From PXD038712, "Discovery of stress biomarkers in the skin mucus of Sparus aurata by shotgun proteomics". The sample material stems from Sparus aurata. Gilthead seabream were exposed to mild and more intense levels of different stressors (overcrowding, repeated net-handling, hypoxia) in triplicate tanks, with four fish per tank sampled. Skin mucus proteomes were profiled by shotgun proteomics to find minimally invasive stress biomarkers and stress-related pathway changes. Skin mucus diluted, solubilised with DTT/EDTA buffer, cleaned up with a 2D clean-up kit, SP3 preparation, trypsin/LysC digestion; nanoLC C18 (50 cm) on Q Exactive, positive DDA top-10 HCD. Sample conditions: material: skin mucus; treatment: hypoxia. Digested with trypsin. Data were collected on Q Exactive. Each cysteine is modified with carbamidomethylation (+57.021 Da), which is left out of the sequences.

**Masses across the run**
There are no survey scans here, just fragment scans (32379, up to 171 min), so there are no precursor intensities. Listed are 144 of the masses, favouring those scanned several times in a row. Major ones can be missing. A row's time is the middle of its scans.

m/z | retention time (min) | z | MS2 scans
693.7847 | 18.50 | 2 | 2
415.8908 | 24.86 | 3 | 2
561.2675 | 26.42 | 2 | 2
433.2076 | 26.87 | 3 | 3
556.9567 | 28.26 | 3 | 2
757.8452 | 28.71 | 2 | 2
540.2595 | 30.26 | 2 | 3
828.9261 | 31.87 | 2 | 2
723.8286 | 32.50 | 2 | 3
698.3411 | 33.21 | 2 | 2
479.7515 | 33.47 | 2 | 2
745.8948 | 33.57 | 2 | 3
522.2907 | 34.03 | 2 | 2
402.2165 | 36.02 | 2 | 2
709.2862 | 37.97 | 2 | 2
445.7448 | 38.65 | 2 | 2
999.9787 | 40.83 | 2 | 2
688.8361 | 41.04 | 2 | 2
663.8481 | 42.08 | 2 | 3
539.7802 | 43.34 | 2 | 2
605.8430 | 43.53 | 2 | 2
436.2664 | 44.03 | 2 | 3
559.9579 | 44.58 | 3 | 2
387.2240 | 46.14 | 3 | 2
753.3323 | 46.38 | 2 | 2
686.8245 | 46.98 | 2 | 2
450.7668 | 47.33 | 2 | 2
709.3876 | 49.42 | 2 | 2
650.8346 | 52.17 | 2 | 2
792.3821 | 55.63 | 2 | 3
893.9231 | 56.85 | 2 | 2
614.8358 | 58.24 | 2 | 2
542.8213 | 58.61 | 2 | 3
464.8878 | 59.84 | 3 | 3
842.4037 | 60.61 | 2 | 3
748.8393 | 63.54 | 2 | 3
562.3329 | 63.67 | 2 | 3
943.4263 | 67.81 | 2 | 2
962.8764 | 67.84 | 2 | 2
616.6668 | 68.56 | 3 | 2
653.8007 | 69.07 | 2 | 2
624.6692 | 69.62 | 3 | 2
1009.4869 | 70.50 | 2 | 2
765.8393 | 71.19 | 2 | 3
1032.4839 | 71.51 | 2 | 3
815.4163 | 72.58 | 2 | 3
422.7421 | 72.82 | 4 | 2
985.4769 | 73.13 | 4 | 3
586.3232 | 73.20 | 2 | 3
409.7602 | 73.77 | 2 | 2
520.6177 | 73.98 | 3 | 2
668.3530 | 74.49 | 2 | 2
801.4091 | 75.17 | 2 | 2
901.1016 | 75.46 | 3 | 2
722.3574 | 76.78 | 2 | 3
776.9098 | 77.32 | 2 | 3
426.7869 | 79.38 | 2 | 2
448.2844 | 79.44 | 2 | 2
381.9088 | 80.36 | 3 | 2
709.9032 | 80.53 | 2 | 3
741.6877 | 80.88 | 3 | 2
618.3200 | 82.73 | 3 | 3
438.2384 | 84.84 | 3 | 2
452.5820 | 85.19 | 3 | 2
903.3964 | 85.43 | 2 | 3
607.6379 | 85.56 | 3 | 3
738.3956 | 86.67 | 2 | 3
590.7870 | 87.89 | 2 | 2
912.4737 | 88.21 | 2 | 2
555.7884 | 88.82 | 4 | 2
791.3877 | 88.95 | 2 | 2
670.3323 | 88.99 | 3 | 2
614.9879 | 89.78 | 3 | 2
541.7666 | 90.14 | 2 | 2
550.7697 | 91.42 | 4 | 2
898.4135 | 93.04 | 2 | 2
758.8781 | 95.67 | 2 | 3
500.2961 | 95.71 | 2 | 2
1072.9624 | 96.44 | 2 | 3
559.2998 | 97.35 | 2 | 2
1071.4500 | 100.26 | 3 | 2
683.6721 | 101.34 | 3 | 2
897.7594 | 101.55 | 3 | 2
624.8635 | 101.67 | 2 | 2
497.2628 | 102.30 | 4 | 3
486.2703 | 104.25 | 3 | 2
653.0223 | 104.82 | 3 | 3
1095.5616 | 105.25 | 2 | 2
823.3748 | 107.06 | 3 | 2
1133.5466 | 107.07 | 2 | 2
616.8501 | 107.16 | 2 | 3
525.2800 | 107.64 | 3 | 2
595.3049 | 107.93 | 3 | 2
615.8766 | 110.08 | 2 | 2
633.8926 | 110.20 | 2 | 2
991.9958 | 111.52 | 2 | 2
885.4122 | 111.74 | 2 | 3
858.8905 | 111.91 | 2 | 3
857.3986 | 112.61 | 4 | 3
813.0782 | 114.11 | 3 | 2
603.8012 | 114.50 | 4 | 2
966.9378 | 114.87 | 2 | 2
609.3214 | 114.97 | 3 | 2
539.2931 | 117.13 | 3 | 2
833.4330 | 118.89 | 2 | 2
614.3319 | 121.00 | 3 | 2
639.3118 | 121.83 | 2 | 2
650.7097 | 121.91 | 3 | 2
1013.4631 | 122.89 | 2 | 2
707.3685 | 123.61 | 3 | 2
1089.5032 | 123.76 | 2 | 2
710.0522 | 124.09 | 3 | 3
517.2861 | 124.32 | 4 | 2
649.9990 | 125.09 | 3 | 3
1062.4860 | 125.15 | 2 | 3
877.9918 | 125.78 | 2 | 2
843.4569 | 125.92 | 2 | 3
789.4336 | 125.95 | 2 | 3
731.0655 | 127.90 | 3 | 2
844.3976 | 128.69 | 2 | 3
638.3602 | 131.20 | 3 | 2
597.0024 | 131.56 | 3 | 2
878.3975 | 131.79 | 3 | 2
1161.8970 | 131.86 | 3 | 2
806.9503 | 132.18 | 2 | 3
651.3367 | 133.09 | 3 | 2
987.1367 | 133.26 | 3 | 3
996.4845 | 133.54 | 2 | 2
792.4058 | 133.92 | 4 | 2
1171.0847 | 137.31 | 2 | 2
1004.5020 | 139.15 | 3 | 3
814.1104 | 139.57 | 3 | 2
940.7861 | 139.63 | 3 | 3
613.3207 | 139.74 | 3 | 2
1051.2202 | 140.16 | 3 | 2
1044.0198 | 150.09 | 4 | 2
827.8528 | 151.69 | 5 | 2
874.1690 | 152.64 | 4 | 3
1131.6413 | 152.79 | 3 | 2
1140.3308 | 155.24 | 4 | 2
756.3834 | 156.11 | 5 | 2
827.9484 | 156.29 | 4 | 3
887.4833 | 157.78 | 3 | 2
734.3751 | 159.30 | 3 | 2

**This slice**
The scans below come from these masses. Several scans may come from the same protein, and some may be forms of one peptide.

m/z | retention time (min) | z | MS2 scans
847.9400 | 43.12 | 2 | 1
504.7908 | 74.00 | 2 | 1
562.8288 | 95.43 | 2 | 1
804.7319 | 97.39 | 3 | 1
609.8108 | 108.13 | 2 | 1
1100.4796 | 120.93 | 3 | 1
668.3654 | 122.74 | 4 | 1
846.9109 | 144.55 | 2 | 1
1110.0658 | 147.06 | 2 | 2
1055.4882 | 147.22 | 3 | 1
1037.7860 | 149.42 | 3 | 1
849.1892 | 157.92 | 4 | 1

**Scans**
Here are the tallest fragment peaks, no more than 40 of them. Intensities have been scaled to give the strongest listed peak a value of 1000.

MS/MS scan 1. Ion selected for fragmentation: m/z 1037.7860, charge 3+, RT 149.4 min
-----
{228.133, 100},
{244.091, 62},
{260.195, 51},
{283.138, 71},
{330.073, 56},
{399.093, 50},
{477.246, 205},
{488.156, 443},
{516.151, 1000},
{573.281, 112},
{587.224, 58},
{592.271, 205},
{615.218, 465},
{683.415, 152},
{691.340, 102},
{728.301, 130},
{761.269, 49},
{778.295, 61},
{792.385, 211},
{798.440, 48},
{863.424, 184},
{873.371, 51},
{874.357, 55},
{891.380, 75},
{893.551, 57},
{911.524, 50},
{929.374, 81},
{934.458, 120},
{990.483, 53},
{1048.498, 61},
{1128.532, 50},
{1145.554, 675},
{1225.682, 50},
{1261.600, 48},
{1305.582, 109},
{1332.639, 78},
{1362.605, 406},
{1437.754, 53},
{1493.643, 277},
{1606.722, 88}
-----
Proposed peptide: no reliable match

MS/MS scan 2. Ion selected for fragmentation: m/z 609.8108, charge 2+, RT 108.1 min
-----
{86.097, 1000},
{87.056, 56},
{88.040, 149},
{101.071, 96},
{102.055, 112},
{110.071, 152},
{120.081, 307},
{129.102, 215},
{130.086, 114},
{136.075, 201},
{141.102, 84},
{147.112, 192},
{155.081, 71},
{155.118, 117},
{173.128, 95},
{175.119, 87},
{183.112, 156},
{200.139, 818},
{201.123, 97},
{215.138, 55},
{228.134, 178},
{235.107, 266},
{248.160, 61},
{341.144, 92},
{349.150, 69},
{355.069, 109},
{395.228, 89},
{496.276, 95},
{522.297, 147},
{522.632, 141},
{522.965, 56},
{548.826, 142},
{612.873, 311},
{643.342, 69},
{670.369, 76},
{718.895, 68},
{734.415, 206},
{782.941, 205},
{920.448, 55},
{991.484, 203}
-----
Proposed peptide: NIANYFTFTK
Confidence: 99%
From: Neurobeachin-like protein 2 (NBEAL2, A0A671WLL9)
Ions assigned:
-----
{86.097, 1000} Imm-L/I,
{87.056, 56} a1,
{88.040, 149} n/a,
{101.071, 96} n/a,
{102.055, 112} n/a,
{110.071, 152} n/a,
{120.081, 307} Imm-F,
{129.102, 215} y1-H2O,
{130.086, 114} y1-NH3,
{136.075, 201} Imm-Y,
{141.102, 84} n/a,
{147.112, 192} y1,
{155.081, 71} n/a,
{155.118, 117} n/a,
{173.128, 95} n/a,
{175.119, 87} n/a,
{183.112, 156} n/a,
{200.139, 818} a2,
{201.123, 97} n/a,
{215.138, 55} n/a,
{228.134, 178} b2,
{235.107, 266} n/a,
{248.160, 61} y2,
{341.144, 92} n/a,
{349.150, 69} int(ANY),
{355.069, 109} n/a,
{395.228, 89} y3,
{496.276, 95} y4,
{522.297, 147} n/a,
{522.632, 141} n/a,
{522.965, 56} n/a,
{548.826, 142} n/a,
{612.873, 311} n/a,
{643.342, 69} y5,
{670.369, 76} n/a,
{718.895, 68} n/a,
{734.415, 206} n/a,
{782.941, 205} n/a,
{920.448, 55} y7,
{991.484, 203} y8
-----

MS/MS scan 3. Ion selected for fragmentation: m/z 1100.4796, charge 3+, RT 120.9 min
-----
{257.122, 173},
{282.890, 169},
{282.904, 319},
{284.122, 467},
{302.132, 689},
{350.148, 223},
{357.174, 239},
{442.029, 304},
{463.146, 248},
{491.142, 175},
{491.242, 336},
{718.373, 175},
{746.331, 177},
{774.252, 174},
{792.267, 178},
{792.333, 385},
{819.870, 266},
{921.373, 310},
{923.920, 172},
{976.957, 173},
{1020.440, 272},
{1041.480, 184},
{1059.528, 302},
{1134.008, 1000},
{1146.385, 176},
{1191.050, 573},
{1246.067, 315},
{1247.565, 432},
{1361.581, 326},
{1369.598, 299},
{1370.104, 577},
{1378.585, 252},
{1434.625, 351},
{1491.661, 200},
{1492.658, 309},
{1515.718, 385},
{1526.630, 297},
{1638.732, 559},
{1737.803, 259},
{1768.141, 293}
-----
Proposed peptide: VSDMEDDQLGEEDVVFLDDKVEGEDESQK
Confidence: 90%
From: Neurobeachin-like protein 2 (NBEAL2, A0A671WLL9)
Ions assigned:
-----
{257.122, 173} n/a,
{282.890, 169} n/a,
{282.904, 319} n/a,
{284.122, 467} b3-H2O,
{302.132, 689} b3,
{350.148, 223} n/a,
{357.174, 239} int(DQL),
{442.029, 304} n/a,
{463.146, 248} int(SDME),
{491.142, 175} int(DMED),
{491.242, 336} y4,
{718.373, 175} n/a,
{746.331, 177} y13^2+,
{774.252, 174} b7-H2O,
{792.267, 178} b7,
{792.333, 385} y7,
{819.870, 266} y14^2+,
{921.373, 310} y8,
{923.920, 172} n/a,
{976.957, 173} n/a,
{1020.440, 272} y9,
{1041.480, 184} n/a,
{1059.528, 302} n/a,
{1134.008, 1000} y20^2+,
{1146.385, 176} n/a,
{1191.050, 573} n/a,
{1246.067, 315} y22-NH3^2+,
{1247.565, 432} n/a,
{1361.581, 326} n/a,
{1369.598, 299} y24^2+,
{1370.104, 577} y24^2+ isotope,
{1378.585, 252} y12,
{1434.625, 351} n/a,
{1491.661, 200} y13,
{1492.658, 309} y13 isotope,
{1515.718, 385} n/a,
{1526.630, 297} n/a,
{1638.732, 559} y14,
{1737.803, 259} y15,
{1768.141, 293} n/a
-----

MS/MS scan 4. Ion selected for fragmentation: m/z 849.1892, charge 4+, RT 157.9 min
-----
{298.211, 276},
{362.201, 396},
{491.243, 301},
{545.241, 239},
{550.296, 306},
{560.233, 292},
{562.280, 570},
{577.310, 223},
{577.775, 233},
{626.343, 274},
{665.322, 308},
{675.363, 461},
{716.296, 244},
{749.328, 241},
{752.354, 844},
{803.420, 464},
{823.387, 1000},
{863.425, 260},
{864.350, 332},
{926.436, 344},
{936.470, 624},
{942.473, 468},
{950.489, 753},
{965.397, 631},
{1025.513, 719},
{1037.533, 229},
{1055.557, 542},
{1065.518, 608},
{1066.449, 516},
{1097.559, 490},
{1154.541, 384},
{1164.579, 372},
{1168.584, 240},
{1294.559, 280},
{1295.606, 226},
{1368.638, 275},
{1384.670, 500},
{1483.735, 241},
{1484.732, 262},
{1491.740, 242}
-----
Proposed peptide: LLAPYPSDPALATLVDSWVDTAFFQLAEGSAK
Confidence: 90%
From: Aminoacyl tRNA synthetase complex interacting multifunctional protein 2 (AIMP2, A0A671XE01)
Ions assigned:
-----
{298.211, 276} b3,
{362.201, 396} y4,
{491.243, 301} y5,
{545.241, 239} n/a,
{550.296, 306} n/a,
{560.233, 292} int(PYPSD),
{562.280, 570} y6,
{577.310, 223} n/a,
{577.775, 233} n/a,
{626.343, 274} n/a,
{665.322, 308} n/a,
{675.363, 461} y7,
{716.296, 244} n/a,
{749.328, 241} n/a,
{752.354, 844} n/a,
{803.420, 464} y8,
{823.387, 1000} n/a,
{863.425, 260} n/a,
{864.350, 332} n/a,
{926.436, 344} n/a,
{936.470, 624} b9-H2O,
{942.473, 468} n/a,
{950.489, 753} y9,
{965.397, 631} n/a,
{1025.513, 719} n/a,
{1037.533, 229} n/a,
{1055.557, 542} n/a,
{1065.518, 608} n/a,
{1066.449, 516} n/a,
{1097.559, 490} y10,
{1154.541, 384} n/a,
{1164.579, 372} n/a,
{1168.584, 240} y11,
{1294.559, 280} n/a,
{1295.606, 226} n/a,
{1368.638, 275} n/a,
{1384.670, 500} y13,
{1483.735, 241} y14,
{1484.732, 262} y14 isotope,
{1491.740, 242} n/a
-----

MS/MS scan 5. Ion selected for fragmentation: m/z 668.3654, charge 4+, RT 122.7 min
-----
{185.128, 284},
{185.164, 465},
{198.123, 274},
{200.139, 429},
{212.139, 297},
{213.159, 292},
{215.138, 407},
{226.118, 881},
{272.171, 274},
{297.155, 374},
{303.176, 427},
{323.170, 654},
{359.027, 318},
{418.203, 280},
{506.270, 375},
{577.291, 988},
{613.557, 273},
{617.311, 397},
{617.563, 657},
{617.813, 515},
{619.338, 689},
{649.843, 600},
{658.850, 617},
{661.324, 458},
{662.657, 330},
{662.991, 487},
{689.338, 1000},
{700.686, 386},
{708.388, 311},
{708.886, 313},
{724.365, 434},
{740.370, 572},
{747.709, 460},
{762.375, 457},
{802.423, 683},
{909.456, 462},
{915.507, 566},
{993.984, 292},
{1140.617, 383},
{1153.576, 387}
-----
Proposed peptide: VLSTVHVHSSVTSVPPQLLSCLGPR
Confidence: 90%
From: Aminoacyl tRNA synthetase complex interacting multifunctional protein 2 (AIMP2, A0A671XE01)
Ions assigned:
-----
{185.128, 284} n/a,
{185.164, 465} a2,
{198.123, 274} n/a,
{200.139, 429} n/a,
{212.139, 297} n/a,
{213.159, 292} b2,
{215.138, 407} n/a,
{226.118, 881} n/a,
{272.171, 274} y2,
{297.155, 374} n/a,
{303.176, 427} n/a,
{323.170, 654} int(PPQ),
{359.027, 318} n/a,
{418.203, 280} n/a,
{506.270, 375} n/a,
{577.291, 988} n/a,
{613.557, 273} n/a,
{617.311, 397} n/a,
{617.563, 657} n/a,
{617.813, 515} n/a,
{619.338, 689} y11^2+,
{649.843, 600} n/a,
{658.850, 617} b13-H2O^2+,
{661.324, 458} n/a,
{662.657, 330} n/a,
{662.991, 487} n/a,
{689.338, 1000} y6,
{700.686, 386} n/a,
{708.388, 311} b14-H2O^2+,
{708.886, 313} b14-H2O^2+ isotope,
{724.365, 434} n/a,
{740.370, 572} n/a,
{747.709, 460} n/a,
{762.375, 457} n/a,
{802.423, 683} y7,
{909.456, 462} n/a,
{915.507, 566} y8,
{993.984, 292} n/a,
{1140.617, 383} y10,
{1153.576, 387} n/a
-----

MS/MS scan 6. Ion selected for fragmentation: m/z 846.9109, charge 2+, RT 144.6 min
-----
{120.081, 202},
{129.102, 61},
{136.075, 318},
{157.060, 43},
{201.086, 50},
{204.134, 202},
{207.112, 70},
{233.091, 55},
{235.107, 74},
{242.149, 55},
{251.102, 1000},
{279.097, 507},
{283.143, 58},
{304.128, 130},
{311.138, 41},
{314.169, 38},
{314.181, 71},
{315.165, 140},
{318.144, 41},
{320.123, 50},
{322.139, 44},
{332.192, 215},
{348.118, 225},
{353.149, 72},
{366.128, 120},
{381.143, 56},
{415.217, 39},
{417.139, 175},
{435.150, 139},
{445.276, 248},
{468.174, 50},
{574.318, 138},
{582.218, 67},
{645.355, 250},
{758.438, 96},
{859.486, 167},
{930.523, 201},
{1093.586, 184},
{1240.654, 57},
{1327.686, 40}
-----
Proposed peptide: DYSSFYATIAELQGK
Confidence: 75%
Ions assigned:
-----
{120.081, 202} Imm-F,
{129.102, 61} y1-H2O,
{136.075, 318} Imm-Y,
{157.060, 43} n/a,
{201.086, 50} int(AE),
{204.134, 202} y2,
{207.112, 70} int(SF-CO),
{233.091, 55} n/a,
{235.107, 74} int(SF),
{242.149, 55} int(LQ),
{251.102, 1000} a2,
{279.097, 507} b2,
{283.143, 58} int(FY-CO),
{304.128, 130} int(SSF-H2O),
{311.138, 41} int(FY),
{314.169, 38} int(IAE),
{314.181, 71} y3-H2O,
{315.165, 140} y3-NH3,
{318.144, 41} n/a,
{320.123, 50} n/a,
{322.139, 44} int(SSF),
{332.192, 215} y3,
{348.118, 225} b3-H2O,
{353.149, 72} n/a,
{366.128, 120} b3,
{381.143, 56} n/a,
{415.217, 39} int(TIAE),
{417.139, 175} n/a,
{435.150, 139} b4-H2O,
{445.276, 248} y4,
{468.174, 50} n/a,
{574.318, 138} y5,
{582.218, 67} b5-H2O,
{645.355, 250} y6,
{758.438, 96} y7,
{859.486, 167} y8,
{930.523, 201} y9,
{1093.586, 184} y10,
{1240.654, 57} y11,
{1327.686, 40} y12
-----

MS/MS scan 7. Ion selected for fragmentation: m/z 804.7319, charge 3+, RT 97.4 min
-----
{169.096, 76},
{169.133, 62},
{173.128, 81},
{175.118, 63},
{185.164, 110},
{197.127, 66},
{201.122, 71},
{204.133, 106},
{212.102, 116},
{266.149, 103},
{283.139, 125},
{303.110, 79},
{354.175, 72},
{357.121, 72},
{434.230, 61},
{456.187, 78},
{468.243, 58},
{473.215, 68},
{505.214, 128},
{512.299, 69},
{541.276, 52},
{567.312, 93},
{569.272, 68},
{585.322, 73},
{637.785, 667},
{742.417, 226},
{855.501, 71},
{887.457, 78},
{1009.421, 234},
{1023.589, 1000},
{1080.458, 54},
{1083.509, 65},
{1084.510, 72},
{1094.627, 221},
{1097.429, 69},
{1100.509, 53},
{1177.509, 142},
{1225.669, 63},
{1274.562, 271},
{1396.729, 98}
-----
Proposed peptide: SLPVSTTVPNAAPPAPGCCSMLGK
Confidence: 90%
From: Inositol-tetrakisphosphate 1-kinase (ITPK1, A0A671WA26)
Ions assigned:
-----
{169.096, 76} n/a,
{169.133, 62} n/a,
{173.128, 81} a2,
{175.118, 63} n/a,
{185.164, 110} n/a,
{197.127, 66} n/a,
{201.122, 71} b2,
{204.133, 106} y2,
{212.102, 116} n/a,
{266.149, 103} int(APP),
{283.139, 125} int(PNA),
{303.110, 79} n/a,
{354.175, 72} int(PNAA),
{357.121, 72} n/a,
{434.230, 61} n/a,
{456.187, 78} n/a,
{468.243, 58} n/a,
{473.215, 68} n/a,
{505.214, 128} y9^2+,
{512.299, 69} n/a,
{541.276, 52} n/a,
{567.312, 93} b6-H2O,
{569.272, 68} n/a,
{585.322, 73} b6,
{637.785, 667} y12^2+,
{742.417, 226} n/a,
{855.501, 71} n/a,
{887.457, 78} n/a,
{1009.421, 234} y9,
{1023.589, 1000} n/a,
{1080.458, 54} y10,
{1083.509, 65} n/a,
{1084.510, 72} n/a,
{1094.627, 221} n/a,
{1097.429, 69} n/a,
{1100.509, 53} n/a,
{1177.509, 142} y11,
{1225.669, 63} n/a,
{1274.562, 271} y12,
{1396.729, 98} n/a
-----
Looks chimeric with: VIGNMAPALGAASPALR, charge 2, m/z 804.95; its peaks: 175.118 y1, 742.417 y8, 855.501 y9, 1023.589 y11, 1094.627 y12, 1225.669 y13, 1396.729 y15

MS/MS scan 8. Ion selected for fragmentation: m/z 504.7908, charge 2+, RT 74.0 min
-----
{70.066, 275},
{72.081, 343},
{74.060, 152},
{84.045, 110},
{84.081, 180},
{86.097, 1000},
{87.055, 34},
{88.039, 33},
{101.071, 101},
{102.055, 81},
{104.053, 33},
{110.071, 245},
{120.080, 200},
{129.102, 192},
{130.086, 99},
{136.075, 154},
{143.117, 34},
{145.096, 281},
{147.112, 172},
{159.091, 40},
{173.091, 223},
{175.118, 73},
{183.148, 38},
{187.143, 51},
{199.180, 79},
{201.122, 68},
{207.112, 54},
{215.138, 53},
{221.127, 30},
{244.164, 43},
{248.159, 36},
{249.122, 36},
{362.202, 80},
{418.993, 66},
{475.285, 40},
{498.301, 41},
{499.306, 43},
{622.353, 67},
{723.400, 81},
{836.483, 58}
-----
Proposed peptide: TALTFLNTK
Confidence: 99%
From: Si:dkey-87o1.2 (A0A671X3P8)
Ions assigned:
-----
{70.066, 275} n/a,
{72.081, 343} n/a,
{74.060, 152} a1,
{84.045, 110} n/a,
{84.081, 180} Imm-K-NH3,
{86.097, 1000} Imm-L/I,
{87.055, 34} Imm-N,
{88.039, 33} n/a,
{101.071, 101} n/a,
{102.055, 81} n/a,
{104.053, 33} n/a,
{110.071, 245} n/a,
{120.080, 200} Imm-F,
{129.102, 192} y1-H2O,
{130.086, 99} y1-NH3,
{136.075, 154} n/a,
{143.117, 34} n/a,
{145.096, 281} a2,
{147.112, 172} y1,
{159.091, 40} n/a,
{173.091, 223} b2,
{175.118, 73} n/a,
{183.148, 38} n/a,
{187.143, 51} int(LT-CO),
{199.180, 79} n/a,
{201.122, 68} n/a,
{207.112, 54} n/a,
{215.138, 53} int(LT),
{221.127, 30} int(TF-CO),
{244.164, 43} n/a,
{248.159, 36} y2,
{249.122, 36} int(TF),
{362.202, 80} y3,
{418.993, 66} n/a,
{475.285, 40} y4,
{498.301, 41} n/a,
{499.306, 43} n/a,
{622.353, 67} y5,
{723.400, 81} y6,
{836.483, 58} y7
-----

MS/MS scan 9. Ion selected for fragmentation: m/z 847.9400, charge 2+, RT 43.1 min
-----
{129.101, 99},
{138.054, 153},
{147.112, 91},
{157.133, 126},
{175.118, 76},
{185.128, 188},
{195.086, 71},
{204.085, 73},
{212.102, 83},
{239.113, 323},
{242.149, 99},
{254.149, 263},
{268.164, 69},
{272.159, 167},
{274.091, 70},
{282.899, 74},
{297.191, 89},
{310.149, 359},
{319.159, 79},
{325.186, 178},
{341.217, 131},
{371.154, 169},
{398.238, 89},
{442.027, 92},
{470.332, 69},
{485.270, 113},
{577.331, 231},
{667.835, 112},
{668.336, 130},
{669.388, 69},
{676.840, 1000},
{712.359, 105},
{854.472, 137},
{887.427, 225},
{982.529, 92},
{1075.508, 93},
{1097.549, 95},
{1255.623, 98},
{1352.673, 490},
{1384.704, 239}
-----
Proposed peptide: LASAPGTDQGQLASGPPK
Confidence: 99%
From: [histone H3]-lysine(4) N-methyltransferase (KMT2D, A0A671WXZ6)
Ions assigned:
-----
{129.101, 99} y1-H2O,
{138.054, 153} n/a,
{147.112, 91} y1,
{157.133, 126} a2,
{175.118, 76} n/a,
{185.128, 188} b2,
{195.086, 71} n/a,
{204.085, 73} n/a,
{212.102, 83} n/a,
{239.113, 323} n/a,
{242.149, 99} int(QL),
{254.149, 263} b3-H2O,
{268.164, 69} n/a,
{272.159, 167} b3,
{274.091, 70} n/a,
{282.899, 74} n/a,
{297.191, 89} n/a,
{310.149, 359} n/a,
{319.159, 79} n/a,
{325.186, 178} b4-H2O,
{341.217, 131} y3,
{371.154, 169} int(PGTD),
{398.238, 89} y4,
{442.027, 92} n/a,
{470.332, 69} n/a,
{485.270, 113} y5,
{577.331, 231} n/a,
{667.835, 112} y14-H2O^2+,
{668.336, 130} y14-H2O^2+ isotope,
{669.388, 69} y7,
{676.840, 1000} y14^2+,
{712.359, 105} y15^2+,
{854.472, 137} y9,
{887.427, 225} n/a,
{982.529, 92} y10,
{1075.508, 93} n/a,
{1097.549, 95} y11,
{1255.623, 98} y13,
{1352.673, 490} y14,
{1384.704, 239} n/a
-----

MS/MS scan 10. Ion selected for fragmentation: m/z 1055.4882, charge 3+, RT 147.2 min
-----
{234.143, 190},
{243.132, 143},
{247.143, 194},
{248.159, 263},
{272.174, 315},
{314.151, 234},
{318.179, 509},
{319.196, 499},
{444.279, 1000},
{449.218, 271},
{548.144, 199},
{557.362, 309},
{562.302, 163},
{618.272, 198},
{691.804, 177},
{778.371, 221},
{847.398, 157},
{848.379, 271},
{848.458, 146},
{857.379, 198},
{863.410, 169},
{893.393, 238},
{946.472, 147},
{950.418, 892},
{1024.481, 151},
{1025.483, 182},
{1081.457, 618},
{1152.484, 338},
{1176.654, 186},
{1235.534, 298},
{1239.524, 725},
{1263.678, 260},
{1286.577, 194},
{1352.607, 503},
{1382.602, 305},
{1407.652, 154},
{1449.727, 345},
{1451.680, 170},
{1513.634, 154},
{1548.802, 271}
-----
Proposed peptide: not identified

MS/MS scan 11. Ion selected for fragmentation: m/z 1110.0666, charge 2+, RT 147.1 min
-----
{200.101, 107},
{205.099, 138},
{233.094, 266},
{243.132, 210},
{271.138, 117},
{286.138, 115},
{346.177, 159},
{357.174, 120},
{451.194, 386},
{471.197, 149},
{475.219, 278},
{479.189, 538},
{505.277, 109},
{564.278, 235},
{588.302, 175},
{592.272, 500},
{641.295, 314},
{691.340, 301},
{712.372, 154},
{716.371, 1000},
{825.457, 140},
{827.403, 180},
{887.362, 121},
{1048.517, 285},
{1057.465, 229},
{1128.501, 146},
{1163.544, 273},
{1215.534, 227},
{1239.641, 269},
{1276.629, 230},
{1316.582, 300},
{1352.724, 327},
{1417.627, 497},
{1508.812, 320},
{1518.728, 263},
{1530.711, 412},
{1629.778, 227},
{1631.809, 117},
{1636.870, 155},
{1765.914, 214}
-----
Proposed peptide: TMLELLNQLDGFQPNMQVK
Confidence: 99%
From: Proteasome 26S subunit, ATPase 3 (PSMC3, A0A671U207)
Ions assigned:
-----
{200.101, 107} n/a,
{205.099, 138} a2,
{233.094, 266} b2,
{243.132, 210} n/a,
{271.138, 117} n/a,
{286.138, 115} int(LDG),
{346.177, 159} b3,
{357.174, 120} int(QLD),
{451.194, 386} n/a,
{471.197, 149} int(QPNM),
{475.219, 278} b4,
{479.189, 538} n/a,
{505.277, 109} y4,
{564.278, 235} n/a,
{588.302, 175} b5,
{592.272, 500} n/a,
{641.295, 314} n/a,
{691.340, 301} n/a,
{712.372, 154} n/a,
{716.371, 1000} y6,
{825.457, 140} n/a,
{827.403, 180} y7-NH3,
{887.362, 121} n/a,
{1048.517, 285} y9,
{1057.465, 229} n/a,
{1128.501, 146} n/a,
{1163.544, 273} y10,
{1215.534, 227} n/a,
{1239.641, 269} n/a,
{1276.629, 230} y11,
{1316.582, 300} n/a,
{1352.724, 327} n/a,
{1417.627, 497} n/a,
{1508.812, 320} n/a,
{1518.728, 263} y13,
{1530.711, 412} n/a,
{1629.778, 227} n/a,
{1631.809, 117} y14,
{1636.870, 155} n/a,
{1765.914, 214} n/a
-----

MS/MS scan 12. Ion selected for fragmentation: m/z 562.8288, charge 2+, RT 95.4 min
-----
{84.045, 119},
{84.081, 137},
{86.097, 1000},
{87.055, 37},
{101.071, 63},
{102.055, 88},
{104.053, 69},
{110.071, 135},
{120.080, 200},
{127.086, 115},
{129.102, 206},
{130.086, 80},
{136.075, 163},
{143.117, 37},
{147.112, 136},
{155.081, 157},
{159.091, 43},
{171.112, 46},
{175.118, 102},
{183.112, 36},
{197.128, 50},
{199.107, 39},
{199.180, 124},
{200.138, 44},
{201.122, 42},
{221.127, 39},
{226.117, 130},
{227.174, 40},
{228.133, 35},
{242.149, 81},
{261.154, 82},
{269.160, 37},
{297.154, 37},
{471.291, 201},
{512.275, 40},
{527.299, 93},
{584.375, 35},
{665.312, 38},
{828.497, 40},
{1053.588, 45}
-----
Proposed peptide: GPAAMLLPLNK
Confidence: 99%
From: Neurobeachin-like protein 2 (NBEAL2, A0A671WLL9)
Ions assigned:
-----
{84.045, 119} n/a,
{84.081, 137} Imm-K-NH3,
{86.097, 1000} Imm-L/I,
{87.055, 37} Imm-N,
{101.071, 63} n/a,
{102.055, 88} n/a,
{104.053, 69} Imm-M,
{110.071, 135} n/a,
{120.080, 200} n/a,
{127.086, 115} a2,
{129.102, 206} y1-H2O,
{130.086, 80} y1-NH3,
{136.075, 163} n/a,
{143.117, 37} n/a,
{147.112, 136} y1,
{155.081, 157} b2,
{159.091, 43} n/a,
{171.112, 46} n/a,
{175.118, 102} n/a,
{183.112, 36} n/a,
{197.128, 50} n/a,
{199.107, 39} n/a,
{199.180, 124} int(LL-CO),
{200.138, 44} int(LN-CO),
{201.122, 42} n/a,
{221.127, 39} n/a,
{226.117, 130} b3,
{227.174, 40} int(LL),
{228.133, 35} int(LN),
{242.149, 81} n/a,
{261.154, 82} y2,
{269.160, 37} a4,
{297.154, 37} b4,
{471.291, 201} y4,
{512.275, 40} n/a,
{527.299, 93} n/a,
{584.375, 35} y5,
{665.312, 38} n/a,
{828.497, 40} y7,
{1053.588, 45} n/a
-----

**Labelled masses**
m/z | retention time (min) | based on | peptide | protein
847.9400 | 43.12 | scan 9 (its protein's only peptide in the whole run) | LASAPGTDQGQLASGPPK | KMT2D (rests on one peptide)
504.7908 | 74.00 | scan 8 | TALTFLNTK | Si:dkey-87o1.2 (A0A671X3P8)
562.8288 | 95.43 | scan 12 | GPAAMLLPLNK | NBEAL2
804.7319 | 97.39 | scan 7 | SLPVSTTVPNAAPPAPGCCSMLGK | ITPK1
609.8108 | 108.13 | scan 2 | NIANYFTFTK | NBEAL2
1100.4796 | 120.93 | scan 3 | VSDMEDDQLGEEDVVFLDDKVEGEDESQK | NBEAL2
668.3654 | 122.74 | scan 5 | VLSTVHVHSSVTSVPPQLLSCLGPR | AIMP2
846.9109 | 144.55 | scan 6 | DYSSFYATIAELQGK (uncertain) | -
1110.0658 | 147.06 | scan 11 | TMLELLNQLDGFQPNMQVK | PSMC3
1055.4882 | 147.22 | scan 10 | no label | -
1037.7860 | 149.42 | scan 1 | no label | -
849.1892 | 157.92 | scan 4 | LLAPYPSDPALATLVDSWVDTAFFQLAEGSAK | AIMP2

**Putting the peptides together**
- Scans 2, 3 and 12: 3 peptides of Neurobeachin-like protein 2 (NBEAL2, A0A671WLL9). These scans cover residues 956-966, 1957-1985 and 2469-2478 of its 2798 residues.
- Scans 4 and 5: 2 peptides of Aminoacyl tRNA synthetase complex interacting multifunctional protein 2 (AIMP2, A0A671XE01). These scans cover residues 150-174 and 223-254 of its 323 residues.